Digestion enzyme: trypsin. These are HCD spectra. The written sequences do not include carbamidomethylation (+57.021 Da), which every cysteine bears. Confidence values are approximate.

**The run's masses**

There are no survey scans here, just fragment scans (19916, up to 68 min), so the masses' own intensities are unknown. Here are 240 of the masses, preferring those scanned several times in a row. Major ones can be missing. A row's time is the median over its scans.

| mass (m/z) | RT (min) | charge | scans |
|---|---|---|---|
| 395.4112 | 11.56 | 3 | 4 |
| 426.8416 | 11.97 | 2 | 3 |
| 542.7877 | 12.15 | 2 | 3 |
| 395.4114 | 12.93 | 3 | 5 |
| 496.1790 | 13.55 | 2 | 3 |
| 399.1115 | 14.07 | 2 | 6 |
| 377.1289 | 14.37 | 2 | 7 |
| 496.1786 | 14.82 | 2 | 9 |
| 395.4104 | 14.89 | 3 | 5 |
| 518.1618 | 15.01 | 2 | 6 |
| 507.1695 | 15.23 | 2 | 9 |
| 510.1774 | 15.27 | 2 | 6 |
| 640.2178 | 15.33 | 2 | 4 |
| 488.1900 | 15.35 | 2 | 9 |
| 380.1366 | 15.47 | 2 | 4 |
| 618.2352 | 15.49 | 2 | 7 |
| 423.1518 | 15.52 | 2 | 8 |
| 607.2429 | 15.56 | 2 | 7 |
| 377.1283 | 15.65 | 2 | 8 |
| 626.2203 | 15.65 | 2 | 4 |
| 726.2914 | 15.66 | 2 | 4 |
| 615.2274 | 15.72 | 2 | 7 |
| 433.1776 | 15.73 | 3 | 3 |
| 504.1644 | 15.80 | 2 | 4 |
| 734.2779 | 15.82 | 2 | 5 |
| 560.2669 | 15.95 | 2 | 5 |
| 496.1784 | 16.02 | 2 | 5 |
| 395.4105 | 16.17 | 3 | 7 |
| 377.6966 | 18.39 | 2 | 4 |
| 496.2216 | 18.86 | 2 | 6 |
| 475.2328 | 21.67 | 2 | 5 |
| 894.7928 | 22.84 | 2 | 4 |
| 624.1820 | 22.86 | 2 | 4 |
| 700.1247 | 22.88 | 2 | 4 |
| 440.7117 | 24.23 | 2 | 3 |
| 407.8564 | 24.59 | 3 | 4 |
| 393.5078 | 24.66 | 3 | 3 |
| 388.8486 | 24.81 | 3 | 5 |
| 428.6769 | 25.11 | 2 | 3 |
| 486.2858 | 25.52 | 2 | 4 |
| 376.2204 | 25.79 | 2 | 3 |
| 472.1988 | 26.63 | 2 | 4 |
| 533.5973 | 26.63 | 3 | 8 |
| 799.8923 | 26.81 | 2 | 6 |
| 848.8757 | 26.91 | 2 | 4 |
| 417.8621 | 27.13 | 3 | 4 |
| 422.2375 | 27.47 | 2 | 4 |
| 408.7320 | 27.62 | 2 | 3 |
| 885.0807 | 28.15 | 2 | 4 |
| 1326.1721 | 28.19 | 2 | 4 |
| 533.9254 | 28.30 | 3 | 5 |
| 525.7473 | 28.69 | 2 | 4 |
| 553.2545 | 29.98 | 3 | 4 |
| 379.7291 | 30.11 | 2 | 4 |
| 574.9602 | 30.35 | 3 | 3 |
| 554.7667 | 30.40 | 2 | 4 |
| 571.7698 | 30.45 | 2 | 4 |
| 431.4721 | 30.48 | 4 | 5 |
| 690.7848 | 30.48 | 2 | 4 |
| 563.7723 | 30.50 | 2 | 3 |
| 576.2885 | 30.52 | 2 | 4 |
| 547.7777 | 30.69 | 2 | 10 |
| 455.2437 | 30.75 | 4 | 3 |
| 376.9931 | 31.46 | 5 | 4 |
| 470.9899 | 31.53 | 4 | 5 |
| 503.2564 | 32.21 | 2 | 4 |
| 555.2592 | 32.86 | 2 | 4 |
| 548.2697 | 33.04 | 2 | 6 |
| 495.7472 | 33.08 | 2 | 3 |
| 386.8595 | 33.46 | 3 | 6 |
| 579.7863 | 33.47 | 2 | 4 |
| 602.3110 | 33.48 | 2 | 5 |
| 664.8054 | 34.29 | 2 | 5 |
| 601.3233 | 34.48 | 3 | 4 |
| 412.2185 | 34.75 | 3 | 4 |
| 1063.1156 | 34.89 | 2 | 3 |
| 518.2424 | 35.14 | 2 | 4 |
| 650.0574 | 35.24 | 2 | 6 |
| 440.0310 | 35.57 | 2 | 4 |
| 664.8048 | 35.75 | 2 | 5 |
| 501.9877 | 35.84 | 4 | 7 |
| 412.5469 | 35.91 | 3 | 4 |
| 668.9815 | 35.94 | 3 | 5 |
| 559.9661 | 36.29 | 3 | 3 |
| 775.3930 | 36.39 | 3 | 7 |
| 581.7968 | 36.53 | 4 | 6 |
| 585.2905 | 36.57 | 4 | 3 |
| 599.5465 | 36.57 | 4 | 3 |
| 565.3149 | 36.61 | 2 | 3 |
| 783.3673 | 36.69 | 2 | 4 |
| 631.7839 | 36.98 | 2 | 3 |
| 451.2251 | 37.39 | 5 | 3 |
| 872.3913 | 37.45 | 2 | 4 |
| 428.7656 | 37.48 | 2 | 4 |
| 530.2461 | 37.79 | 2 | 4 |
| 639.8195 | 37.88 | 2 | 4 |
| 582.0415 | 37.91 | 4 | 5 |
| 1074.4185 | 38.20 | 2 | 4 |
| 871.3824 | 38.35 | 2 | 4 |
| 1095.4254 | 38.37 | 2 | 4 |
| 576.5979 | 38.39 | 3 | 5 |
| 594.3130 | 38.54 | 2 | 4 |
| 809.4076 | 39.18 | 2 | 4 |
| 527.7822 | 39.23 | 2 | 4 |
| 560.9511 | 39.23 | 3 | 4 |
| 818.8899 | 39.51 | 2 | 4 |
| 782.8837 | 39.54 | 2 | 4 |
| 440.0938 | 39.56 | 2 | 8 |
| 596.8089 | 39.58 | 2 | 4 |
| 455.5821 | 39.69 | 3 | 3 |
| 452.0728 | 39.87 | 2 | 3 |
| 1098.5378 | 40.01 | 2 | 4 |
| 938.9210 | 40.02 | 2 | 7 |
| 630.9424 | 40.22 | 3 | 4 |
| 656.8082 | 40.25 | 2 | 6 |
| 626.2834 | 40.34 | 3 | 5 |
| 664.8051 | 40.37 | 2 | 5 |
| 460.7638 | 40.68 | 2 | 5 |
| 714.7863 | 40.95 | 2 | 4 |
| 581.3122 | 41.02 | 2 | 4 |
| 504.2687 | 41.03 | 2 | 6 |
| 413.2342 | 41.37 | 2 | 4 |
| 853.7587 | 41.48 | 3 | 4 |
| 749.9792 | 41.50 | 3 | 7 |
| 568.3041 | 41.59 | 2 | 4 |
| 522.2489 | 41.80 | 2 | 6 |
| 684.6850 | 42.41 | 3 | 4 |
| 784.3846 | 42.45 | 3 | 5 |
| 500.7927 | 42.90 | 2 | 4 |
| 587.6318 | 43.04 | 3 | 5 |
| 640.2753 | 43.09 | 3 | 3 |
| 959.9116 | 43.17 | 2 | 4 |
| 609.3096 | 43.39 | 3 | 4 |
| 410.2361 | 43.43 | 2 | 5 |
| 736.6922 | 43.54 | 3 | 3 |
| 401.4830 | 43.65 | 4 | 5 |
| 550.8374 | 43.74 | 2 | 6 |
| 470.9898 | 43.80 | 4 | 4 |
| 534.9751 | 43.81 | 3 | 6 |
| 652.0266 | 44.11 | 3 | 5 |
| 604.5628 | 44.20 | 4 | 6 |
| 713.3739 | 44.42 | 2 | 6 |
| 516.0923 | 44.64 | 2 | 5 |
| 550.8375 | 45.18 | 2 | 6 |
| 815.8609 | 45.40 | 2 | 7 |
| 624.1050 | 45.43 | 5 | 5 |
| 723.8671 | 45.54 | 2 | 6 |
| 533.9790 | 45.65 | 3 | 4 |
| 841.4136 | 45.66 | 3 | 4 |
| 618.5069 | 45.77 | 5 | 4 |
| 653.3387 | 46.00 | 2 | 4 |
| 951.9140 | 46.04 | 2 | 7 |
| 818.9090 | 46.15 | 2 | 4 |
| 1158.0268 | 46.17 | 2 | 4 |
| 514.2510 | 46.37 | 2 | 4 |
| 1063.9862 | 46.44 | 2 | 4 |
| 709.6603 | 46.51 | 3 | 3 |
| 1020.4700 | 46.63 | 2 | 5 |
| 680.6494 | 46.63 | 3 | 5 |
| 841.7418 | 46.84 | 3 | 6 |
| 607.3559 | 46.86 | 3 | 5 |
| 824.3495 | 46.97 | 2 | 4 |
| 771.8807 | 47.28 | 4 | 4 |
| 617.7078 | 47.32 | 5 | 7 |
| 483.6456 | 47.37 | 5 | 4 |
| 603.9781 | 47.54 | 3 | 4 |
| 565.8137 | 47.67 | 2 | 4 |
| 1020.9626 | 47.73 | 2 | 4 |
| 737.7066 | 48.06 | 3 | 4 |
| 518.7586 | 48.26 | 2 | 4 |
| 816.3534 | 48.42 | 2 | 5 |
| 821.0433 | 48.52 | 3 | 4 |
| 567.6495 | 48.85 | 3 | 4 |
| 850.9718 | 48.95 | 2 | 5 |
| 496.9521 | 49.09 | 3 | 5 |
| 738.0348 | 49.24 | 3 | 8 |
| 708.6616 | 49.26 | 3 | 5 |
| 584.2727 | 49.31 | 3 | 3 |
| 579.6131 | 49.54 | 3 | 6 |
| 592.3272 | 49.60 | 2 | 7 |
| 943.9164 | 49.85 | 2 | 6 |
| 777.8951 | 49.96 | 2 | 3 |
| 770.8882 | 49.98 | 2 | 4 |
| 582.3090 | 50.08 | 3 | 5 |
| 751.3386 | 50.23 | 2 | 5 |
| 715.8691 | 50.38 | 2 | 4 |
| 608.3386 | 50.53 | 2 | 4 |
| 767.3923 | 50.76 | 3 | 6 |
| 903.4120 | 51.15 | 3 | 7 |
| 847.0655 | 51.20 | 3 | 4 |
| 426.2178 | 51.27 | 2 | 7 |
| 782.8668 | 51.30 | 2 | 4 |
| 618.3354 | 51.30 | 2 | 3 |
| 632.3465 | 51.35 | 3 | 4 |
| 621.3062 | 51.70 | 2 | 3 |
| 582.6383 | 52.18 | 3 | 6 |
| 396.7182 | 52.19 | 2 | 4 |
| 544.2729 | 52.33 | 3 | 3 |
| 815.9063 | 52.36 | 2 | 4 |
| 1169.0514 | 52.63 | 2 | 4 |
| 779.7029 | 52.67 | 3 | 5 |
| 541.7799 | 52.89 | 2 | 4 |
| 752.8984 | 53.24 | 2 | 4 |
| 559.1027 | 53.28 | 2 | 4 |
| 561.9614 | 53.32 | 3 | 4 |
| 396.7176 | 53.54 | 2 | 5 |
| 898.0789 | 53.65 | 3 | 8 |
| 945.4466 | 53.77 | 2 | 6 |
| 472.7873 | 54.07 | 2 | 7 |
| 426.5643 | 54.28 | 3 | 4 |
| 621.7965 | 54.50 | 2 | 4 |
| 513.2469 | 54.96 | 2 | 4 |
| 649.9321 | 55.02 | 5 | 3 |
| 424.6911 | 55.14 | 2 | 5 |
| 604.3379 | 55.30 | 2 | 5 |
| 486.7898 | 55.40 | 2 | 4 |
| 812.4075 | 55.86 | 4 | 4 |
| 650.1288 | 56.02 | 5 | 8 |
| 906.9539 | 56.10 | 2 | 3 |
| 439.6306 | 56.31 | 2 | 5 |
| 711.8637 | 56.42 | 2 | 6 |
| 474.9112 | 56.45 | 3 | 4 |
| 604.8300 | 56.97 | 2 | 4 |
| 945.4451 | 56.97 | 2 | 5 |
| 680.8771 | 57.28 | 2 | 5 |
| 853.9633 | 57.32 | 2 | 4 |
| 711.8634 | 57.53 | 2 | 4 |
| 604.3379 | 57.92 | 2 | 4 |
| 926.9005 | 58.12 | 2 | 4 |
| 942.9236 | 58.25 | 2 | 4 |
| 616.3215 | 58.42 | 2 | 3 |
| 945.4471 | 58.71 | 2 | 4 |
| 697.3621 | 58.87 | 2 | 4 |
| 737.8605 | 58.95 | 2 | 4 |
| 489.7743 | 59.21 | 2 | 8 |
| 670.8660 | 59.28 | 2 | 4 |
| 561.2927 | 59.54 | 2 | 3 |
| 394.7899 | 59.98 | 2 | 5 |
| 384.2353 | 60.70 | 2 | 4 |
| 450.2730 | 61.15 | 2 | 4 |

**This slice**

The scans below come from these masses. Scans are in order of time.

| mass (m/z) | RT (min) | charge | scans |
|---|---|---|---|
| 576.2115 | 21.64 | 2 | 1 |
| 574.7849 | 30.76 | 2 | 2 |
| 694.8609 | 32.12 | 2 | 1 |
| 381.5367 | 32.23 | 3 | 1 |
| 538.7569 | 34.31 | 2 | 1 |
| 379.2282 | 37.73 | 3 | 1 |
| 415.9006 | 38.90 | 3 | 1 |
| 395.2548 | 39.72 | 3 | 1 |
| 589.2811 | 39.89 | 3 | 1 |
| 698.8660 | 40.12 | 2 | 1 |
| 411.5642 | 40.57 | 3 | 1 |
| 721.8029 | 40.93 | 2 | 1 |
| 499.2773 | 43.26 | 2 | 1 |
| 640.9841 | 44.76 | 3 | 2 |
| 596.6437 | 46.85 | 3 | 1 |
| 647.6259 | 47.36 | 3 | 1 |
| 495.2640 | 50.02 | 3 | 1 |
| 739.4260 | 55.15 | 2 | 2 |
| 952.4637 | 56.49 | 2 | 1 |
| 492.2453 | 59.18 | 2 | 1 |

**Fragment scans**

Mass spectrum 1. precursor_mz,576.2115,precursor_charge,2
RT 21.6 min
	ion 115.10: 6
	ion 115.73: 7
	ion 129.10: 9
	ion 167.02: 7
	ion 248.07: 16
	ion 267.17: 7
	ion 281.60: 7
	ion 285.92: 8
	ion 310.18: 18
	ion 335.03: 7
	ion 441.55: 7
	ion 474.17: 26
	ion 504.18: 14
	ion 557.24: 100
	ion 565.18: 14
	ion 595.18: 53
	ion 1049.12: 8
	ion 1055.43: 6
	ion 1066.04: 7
Peak labels: no assignments
ID: unknown

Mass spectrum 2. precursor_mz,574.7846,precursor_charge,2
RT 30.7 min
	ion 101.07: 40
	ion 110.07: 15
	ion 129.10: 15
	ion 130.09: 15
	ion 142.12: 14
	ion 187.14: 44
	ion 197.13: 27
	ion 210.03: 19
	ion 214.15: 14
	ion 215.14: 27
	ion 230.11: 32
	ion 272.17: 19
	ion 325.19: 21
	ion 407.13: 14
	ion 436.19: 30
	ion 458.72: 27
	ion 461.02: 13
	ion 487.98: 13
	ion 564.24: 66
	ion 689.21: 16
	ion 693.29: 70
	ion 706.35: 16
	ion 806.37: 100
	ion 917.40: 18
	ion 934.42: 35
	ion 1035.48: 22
Peak labels: y7 (806.37); y6 (693.29); y5 (564.24); a2 (187.14); imm. Q (101.07); y8 (934.42); internal-TQ (230.11); y3 (436.19); b2-H2O (197.13); b2 (215.14); y8-H2O(2+) (458.72); y9 (1035.48); b3-H2O (325.19); y8-NH3 (917.40); y1-NH3 (130.09); y1-H2O (129.10)
ID: ITQLEGACEK
Posterior probability: 99%

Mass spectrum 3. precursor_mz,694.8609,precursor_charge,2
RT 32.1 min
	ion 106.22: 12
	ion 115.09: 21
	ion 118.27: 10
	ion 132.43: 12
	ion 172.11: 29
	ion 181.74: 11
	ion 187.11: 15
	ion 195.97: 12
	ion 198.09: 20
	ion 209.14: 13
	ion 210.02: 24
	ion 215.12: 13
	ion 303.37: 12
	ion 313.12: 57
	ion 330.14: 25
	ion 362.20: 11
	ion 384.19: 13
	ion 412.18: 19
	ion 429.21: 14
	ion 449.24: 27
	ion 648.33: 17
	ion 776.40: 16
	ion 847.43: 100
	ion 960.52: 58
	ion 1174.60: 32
Peak labels: y9 (847.43); y10 (960.52); b3-NH3 (313.12); y12 (1174.60); y5 (449.24); b3 (330.14); b2-NH3 (198.09); b4-NH3 (412.18); y7 (648.33); y8 (776.40); y2-NH3 (187.11); b4 (429.21); b2 (215.12); y4 (362.20)
ID: GR(+0.98)DVIAQAQSGTGK
Posterior probability: 90%

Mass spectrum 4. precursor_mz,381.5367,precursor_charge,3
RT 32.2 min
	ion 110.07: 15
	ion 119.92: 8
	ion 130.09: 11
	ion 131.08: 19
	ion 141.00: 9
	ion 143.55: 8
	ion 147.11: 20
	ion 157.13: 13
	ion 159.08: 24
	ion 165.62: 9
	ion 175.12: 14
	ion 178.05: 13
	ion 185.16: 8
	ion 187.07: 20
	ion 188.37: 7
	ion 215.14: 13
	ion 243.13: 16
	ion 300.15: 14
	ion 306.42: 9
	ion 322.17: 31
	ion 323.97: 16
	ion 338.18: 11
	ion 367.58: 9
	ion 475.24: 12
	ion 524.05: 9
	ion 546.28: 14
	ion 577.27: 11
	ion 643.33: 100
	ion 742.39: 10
Peak labels: y5 (643.33); y5(2+) (322.17); b2 (159.08); internal-GE (187.07); a2 (131.08); internal-EL (243.13); imm. H (110.07); y1 (175.12); internal-GEL (300.15); y4 (546.28); internal-EL-CO (215.14); y3 (475.24); y2 (338.18); y6 (742.39)
ID: TGELVPAHYR
Posterior probability: 99%

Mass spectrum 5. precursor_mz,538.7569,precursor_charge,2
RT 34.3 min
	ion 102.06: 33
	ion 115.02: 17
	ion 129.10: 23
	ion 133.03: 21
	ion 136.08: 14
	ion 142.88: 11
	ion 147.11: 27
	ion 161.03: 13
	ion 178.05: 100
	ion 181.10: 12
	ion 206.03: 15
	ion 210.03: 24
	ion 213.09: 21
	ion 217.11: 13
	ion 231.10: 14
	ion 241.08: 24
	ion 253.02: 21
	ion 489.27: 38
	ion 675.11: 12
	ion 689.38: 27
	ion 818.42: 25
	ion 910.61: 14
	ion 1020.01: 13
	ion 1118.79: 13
Peak labels: no assignments
ID: unknown

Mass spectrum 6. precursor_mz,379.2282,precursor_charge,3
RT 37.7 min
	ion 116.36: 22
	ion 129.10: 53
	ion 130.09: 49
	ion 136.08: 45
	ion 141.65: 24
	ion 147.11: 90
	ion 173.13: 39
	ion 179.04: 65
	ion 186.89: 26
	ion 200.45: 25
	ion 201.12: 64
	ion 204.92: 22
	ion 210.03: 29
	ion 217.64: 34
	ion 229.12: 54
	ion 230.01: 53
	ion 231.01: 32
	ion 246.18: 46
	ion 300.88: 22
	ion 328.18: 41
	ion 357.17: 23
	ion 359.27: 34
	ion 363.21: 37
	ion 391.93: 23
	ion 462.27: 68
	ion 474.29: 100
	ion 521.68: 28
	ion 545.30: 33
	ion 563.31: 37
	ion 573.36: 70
Peak labels: y4 (474.29); y1 (147.11); y5 (573.36); b4 (462.27); internal-VT (201.12); internal-DL (229.12); y1-H2O (129.10); y1-NH3 (130.09); y2 (246.18); imm. Y (136.08); internal-VDL (328.18); internal-VT-CO (173.13); b3 (363.21); b5 (563.31); y3 (359.27); b5-H2O (545.30)
ID: KAYVTVDLVK
Posterior probability: 99%

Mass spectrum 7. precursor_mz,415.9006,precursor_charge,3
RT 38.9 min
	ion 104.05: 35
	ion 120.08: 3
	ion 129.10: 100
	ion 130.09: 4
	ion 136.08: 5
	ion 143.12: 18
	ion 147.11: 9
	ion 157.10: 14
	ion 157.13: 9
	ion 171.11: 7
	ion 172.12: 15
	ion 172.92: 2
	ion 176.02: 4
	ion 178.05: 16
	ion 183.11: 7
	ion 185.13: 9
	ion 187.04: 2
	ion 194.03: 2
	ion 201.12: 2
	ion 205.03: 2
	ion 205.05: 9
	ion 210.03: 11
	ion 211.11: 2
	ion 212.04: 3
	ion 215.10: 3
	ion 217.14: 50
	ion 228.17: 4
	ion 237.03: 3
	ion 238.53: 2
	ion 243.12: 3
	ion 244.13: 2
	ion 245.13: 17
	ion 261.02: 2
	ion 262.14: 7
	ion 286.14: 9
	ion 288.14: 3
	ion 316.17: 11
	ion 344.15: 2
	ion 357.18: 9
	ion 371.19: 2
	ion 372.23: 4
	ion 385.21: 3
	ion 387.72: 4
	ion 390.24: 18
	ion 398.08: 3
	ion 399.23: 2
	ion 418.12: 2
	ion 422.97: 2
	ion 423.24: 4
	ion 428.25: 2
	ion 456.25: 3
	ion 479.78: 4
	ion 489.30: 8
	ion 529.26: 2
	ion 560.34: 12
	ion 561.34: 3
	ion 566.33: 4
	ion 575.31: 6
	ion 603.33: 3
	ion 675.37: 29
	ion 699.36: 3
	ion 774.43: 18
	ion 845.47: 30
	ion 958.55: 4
Peak labels: a2 (129.10); internal-ML-CO (217.14); imm. M (104.05); y8 (845.47); y6 (675.37); y3 (390.24); internal-AV-CO (143.12); y7 (774.43); internal-ML (245.13); b2 (157.10); y5 (560.34); internal-MLA (316.17); internal-AVD (286.14); y1 (147.11); internal-LA (185.13); internal-LA-CO (157.13); internal-AVDA (357.18); y4 (489.30); y2 (262.14); internal-AV (171.11); y1-NH3 (130.09); y9 (958.55); y7(2+) (387.72); y9(2+) (479.78); internal-VK (228.17); y8(2+) (423.24); y3-H2O (372.23); internal-VD (215.10); b3 (288.14); y2-H2O (244.13)
ID: GVMLAVDAVKDK
Posterior probability: 99%

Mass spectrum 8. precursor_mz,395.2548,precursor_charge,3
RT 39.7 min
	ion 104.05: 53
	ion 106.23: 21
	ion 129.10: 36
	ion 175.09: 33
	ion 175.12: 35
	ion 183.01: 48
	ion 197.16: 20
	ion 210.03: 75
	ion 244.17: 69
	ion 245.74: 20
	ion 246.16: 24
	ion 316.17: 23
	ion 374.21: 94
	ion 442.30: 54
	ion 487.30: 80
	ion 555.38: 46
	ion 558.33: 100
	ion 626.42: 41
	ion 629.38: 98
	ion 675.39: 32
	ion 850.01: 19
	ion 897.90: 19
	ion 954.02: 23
Peak labels: y5 (558.33); y6 (629.38); y3 (374.21); y4 (487.30); b4 (442.30); b5 (555.38); b6 (626.42); y1 (175.12); y2 (246.16)
ID: KTVLIAALQAR
Posterior probability: 99%

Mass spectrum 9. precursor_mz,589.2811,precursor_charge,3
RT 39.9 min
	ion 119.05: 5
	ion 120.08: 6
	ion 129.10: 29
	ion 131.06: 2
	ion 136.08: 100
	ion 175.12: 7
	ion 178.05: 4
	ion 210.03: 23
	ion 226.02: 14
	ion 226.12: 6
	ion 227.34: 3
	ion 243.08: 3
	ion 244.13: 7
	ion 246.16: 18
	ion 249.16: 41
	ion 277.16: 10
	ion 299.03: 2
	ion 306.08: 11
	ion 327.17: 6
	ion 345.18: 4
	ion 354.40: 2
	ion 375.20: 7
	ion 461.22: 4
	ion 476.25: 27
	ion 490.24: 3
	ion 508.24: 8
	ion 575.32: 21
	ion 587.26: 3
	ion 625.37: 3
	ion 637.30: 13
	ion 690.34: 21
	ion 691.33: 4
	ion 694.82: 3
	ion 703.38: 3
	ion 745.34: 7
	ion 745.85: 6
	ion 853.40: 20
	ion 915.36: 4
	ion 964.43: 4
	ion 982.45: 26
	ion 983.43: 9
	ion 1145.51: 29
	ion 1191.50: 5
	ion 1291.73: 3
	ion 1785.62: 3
Peak labels: imm. Y (136.08); a2 (249.16); y9 (1145.51); y4 (476.25); y8 (982.45); y6 (690.34); y5 (575.32); y7 (853.40); y2 (246.16); y10(2+) (637.30); b2 (277.16); internal-TDKY (508.24); y3 (375.20); y12(2+) (745.34); internal-DK (244.13); y1 (175.12); internal-TDK-H2O (327.17); b9 (1191.50); internal-TDK (345.18); y8-H2O (964.43); b9-H2O(2+) (587.26); y11(2+) (694.82)
ID: YLTDKYEYDVTEAR
Posterior probability: 99%

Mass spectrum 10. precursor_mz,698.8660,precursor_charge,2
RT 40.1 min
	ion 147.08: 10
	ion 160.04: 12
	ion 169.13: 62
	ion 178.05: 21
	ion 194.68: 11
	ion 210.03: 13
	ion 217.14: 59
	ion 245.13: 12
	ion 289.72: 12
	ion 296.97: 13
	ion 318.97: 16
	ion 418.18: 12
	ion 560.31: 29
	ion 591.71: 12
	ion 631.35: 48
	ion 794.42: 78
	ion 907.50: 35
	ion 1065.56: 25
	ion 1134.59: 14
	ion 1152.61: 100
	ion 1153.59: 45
Peak labels: y11 (1152.61); y7 (794.42); a2 (217.14); y6 (631.35); y8 (907.50); y5 (560.31); y10 (1065.56); y11-H2O (1134.59); b2 (245.13)
ID: IMSGTLYAGQTVR
Posterior probability: 99%

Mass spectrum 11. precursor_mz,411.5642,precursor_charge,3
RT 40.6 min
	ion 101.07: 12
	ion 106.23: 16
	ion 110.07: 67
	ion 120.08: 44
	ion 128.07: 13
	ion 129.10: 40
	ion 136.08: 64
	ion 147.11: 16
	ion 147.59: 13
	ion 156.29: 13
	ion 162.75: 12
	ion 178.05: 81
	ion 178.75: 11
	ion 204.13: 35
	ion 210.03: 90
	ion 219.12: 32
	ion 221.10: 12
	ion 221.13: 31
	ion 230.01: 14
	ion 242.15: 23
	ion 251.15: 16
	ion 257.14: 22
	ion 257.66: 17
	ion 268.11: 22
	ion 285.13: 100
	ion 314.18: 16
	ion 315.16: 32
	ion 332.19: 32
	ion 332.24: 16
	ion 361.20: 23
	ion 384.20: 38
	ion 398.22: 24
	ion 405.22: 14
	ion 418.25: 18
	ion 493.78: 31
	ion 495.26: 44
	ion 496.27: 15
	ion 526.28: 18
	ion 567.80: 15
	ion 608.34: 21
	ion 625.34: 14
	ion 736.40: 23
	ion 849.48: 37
Peak labels: internal-FH (285.13); imm. H (110.07); imm. Y (136.08); y4 (495.26); imm. F (120.08); y1-H2O (129.10); b3 (384.20); y7 (849.48); y2 (204.13); y3-NH3 (315.16); y3 (332.19); y8(2+) (493.78); internal-FHI (398.22); internal-IQ (242.15); b6-NH3(2+) (361.20); y6 (736.40); internal-FH-CO (257.14); y5 (608.34); internal-FHIQ (526.28); internal-HI (251.15); y1 (147.11); y3-H2O (314.18); imm. Q (101.07)
ID: VFHIQIYQGK
Posterior probability: 99%

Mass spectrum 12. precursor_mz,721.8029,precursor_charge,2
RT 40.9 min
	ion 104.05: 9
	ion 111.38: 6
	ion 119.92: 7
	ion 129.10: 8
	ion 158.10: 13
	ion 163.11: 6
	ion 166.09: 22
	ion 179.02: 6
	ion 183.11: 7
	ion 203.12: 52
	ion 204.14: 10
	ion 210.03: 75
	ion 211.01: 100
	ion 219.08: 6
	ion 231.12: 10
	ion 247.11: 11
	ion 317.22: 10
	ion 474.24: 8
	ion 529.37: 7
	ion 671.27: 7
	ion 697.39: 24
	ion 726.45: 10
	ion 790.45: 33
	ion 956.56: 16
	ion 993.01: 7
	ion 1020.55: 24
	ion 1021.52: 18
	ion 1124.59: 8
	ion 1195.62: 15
Peak labels: no assignments
ID: unidentified

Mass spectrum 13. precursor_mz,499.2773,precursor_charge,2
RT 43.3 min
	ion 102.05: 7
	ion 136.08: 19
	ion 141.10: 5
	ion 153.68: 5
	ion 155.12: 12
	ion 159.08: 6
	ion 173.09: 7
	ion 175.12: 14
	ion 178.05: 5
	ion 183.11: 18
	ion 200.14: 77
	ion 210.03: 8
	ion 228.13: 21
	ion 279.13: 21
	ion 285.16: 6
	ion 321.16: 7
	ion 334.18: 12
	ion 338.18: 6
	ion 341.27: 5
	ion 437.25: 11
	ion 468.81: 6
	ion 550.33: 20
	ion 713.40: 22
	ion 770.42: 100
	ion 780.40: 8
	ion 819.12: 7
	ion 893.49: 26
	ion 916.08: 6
Peak labels: y6 (770.42); a2 (200.14); y5 (713.40); b2 (228.13); y4 (550.33); imm. Y (136.08); y1 (175.12); internal-LGY (334.18); y3 (437.25); y2 (338.18); b3 (285.16)
ID: NLGYIVYR
Posterior probability: 99%

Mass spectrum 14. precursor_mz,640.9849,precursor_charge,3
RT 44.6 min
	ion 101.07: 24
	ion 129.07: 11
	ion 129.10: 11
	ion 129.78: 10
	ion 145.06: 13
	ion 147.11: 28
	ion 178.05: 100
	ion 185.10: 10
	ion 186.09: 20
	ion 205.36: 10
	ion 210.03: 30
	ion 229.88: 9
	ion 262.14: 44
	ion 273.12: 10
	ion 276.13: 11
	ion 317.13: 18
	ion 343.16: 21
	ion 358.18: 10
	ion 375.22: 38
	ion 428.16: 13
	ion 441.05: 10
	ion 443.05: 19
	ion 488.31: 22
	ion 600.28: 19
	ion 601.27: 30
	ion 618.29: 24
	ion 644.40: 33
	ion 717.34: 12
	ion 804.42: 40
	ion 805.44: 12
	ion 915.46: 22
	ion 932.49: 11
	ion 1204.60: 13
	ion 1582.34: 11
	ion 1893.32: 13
Peak labels: y2 (262.14); y7 (804.42); y3 (375.22); y6 (644.40); b5-NH3 (601.27); y1 (147.11); b5 (618.29); a1 (101.07); y4 (488.31); y8-NH3 (915.46); internal-VNE (343.16); internal-GQ (186.09); b5-H2O (600.28); internal-CGV (317.13); internal-SG (145.06); y11 (1204.60); y1-H2O (129.10); y8 (932.49); b2 (276.13); internal-SGQ (273.12); b3-NH3 (358.18)
ID: QFVNEVSGQQCGVILDK
Posterior probability: 99%

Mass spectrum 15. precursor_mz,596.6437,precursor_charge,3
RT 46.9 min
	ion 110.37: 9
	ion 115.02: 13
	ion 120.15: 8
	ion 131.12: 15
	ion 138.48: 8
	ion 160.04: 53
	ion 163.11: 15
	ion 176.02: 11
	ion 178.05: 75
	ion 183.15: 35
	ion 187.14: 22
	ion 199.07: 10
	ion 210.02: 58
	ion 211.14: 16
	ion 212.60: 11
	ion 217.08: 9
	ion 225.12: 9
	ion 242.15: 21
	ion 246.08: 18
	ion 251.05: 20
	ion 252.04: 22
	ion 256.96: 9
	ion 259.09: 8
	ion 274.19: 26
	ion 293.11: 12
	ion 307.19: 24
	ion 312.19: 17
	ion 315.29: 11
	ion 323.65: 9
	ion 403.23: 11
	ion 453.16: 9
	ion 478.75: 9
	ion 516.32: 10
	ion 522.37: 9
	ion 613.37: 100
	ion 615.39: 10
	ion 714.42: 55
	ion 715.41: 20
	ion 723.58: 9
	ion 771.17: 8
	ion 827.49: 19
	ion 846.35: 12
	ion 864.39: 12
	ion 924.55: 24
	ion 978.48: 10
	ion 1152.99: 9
Peak labels: y5 (613.37); y6 (714.42); y2 (274.19); y8 (924.55); y5(2+) (307.19); b2 (242.15); y7 (827.49); internal-PIT (312.19); b8 (864.39); b8-H2O (846.35); y3 (403.23); y4 (516.32); b2-NH3 (225.12)
ID: LQYEGGSEPITPIEVR
Posterior probability: 99%

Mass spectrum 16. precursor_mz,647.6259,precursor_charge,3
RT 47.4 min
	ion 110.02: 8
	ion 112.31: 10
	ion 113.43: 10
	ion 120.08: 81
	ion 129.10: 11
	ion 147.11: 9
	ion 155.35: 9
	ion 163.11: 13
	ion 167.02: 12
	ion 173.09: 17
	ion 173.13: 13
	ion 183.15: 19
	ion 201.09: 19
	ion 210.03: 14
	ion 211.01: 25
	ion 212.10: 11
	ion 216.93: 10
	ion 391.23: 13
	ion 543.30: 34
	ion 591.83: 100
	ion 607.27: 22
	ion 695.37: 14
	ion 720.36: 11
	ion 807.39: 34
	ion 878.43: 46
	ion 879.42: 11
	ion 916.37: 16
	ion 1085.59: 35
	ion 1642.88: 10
Peak labels: imm. F (120.08); y8 (878.43); y7 (807.39); y5 (607.27); b2 (201.09); a2 (173.09); b10 (916.37); y1-H2O (129.10); y6 (720.36); y1 (147.11)
ID: AESGQASGNNFASLEEAMK
Posterior probability: 90%

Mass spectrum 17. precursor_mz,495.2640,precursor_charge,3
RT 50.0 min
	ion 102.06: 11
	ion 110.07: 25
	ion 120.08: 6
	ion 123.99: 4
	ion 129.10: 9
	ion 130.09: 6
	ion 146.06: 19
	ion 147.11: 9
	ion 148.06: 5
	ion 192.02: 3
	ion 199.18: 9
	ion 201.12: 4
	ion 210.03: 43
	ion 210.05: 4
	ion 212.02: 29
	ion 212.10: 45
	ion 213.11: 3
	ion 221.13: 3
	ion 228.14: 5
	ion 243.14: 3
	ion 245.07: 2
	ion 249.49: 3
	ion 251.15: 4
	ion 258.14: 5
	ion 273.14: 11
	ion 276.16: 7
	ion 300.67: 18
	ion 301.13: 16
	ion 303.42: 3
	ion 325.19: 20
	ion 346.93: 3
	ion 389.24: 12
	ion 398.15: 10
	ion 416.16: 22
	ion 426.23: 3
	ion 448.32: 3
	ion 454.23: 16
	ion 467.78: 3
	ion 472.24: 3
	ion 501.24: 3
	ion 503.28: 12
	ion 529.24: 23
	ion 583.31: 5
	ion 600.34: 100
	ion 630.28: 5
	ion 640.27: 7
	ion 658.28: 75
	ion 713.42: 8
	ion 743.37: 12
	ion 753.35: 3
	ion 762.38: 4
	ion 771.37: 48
Peak labels: y5 (600.34); b5 (658.28); b6 (771.37); internal-PN (212.10); imm. H (110.07); b4 (529.24); b3 (416.16); internal-IPN (325.19); y5(2+) (300.67); b2 (301.13); internal-PNLE (454.23); y4 (503.28); y3 (389.24); imm. E (102.06); a2 (273.14); b3-H2O (398.15); y1 (147.11); y1-H2O (129.10); y6 (713.42); y2 (276.16); b5-H2O (640.27); y1-NH3 (130.09); y5-NH3 (583.31); internal-NL (228.14); y2-H2O (258.14); b6-H2O (753.35); a4 (501.24); y4-H2O(2+) (243.14)
ID: HYDLELIPNLEK
Posterior probability: 99%

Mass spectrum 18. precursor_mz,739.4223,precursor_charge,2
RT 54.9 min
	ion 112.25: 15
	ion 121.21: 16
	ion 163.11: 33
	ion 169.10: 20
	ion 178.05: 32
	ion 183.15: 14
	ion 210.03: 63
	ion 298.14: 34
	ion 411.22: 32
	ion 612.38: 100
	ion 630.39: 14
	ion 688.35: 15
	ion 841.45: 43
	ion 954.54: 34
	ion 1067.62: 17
Peak labels: y5 (612.38); y7 (841.45); y8 (954.54); internal-PAE (298.14); b4 (411.22); internal-PA (169.10); y9 (1067.62); a2 (183.15)
ID: IPAELLNDPLLNR
Posterior probability: 90%

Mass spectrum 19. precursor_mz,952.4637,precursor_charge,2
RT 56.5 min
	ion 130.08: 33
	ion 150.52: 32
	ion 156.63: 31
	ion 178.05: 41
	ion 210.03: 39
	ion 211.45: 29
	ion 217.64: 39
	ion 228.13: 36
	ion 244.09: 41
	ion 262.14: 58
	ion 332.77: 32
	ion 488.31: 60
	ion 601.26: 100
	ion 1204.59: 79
Compared with scan 14, the neutral mass is about 17.02 Da lighter. Shared peaks include scan 14's y2, y4 and y11. Moved by the same mass: scan 14's b5 to 601.26.
Peak labels: b5 (601.26); y11 (1204.59); y4 (488.31); y2 (262.14); internal-NE (244.09); y1-NH3 (130.08)
ID: (-17.03)-QFVNEVSGQQCGVILDK
Posterior probability: 90%

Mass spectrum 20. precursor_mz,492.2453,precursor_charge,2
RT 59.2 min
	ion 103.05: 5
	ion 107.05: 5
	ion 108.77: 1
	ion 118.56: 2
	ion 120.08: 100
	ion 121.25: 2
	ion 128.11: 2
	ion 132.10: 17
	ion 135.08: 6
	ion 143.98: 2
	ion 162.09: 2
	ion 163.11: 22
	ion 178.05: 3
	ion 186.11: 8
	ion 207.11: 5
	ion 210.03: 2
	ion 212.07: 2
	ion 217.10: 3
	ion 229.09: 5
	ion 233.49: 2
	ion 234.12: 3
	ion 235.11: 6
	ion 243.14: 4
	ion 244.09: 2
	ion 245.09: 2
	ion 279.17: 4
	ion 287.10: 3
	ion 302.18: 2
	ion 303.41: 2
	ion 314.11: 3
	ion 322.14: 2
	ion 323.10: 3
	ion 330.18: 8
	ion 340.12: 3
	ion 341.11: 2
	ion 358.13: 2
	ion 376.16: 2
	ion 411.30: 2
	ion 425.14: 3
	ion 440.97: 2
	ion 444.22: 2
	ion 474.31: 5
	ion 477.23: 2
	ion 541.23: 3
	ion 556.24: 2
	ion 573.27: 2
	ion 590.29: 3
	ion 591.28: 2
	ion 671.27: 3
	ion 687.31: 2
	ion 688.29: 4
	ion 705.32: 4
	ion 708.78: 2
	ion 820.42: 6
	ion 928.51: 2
Peak labels: imm. F (120.08); y1 (132.10); b3-H2O (330.18); b2 (235.11); a2 (207.11); internal-NN (229.09); b6 (705.32); b6-NH3 (688.29); internal-LE (243.14); y2 (279.17); internal-ENN-H2O (340.12); b2-H2O (217.10); b4 (477.23); internal-NNF (376.16); b5 (591.28); internal-EN (244.09); b6-H2O (687.31); internal-ENN (358.13); b5-H2O (573.27)
ID: FSLENNFL
Posterior probability: 98%

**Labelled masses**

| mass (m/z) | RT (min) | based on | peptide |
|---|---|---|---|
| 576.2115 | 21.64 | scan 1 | unassigned |
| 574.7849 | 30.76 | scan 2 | ITQLEGACEK |
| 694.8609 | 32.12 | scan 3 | GR(+0.98)DVIAQAQSGTGK |
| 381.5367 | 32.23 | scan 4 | TGELVPAHYR |
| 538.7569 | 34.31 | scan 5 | unassigned |
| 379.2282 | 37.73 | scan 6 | KAYVTVDLVK |
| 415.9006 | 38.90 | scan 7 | GVMLAVDAVKDK |
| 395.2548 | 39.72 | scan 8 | KTVLIAALQAR |
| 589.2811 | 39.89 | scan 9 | YLTDKYEYDVTEAR |
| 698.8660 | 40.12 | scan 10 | IMSGTLYAGQTVR |
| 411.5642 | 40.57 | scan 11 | VFHIQIYQGK |
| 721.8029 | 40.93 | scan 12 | unassigned |
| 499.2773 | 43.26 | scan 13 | NLGYIVYR |
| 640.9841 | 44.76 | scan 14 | QFVNEVSGQQCGVILDK |
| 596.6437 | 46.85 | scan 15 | LQYEGGSEPITPIEVR |
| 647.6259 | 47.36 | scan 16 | AESGQASGNNFASLEEAMK |
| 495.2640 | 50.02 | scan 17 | HYDLELIPNLEK |
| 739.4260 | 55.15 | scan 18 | IPAELLNDPLLNR |
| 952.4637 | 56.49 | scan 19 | (-17.03)-QFVNEVSGQQCGVILDK |
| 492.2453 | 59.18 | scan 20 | FSLENNFL |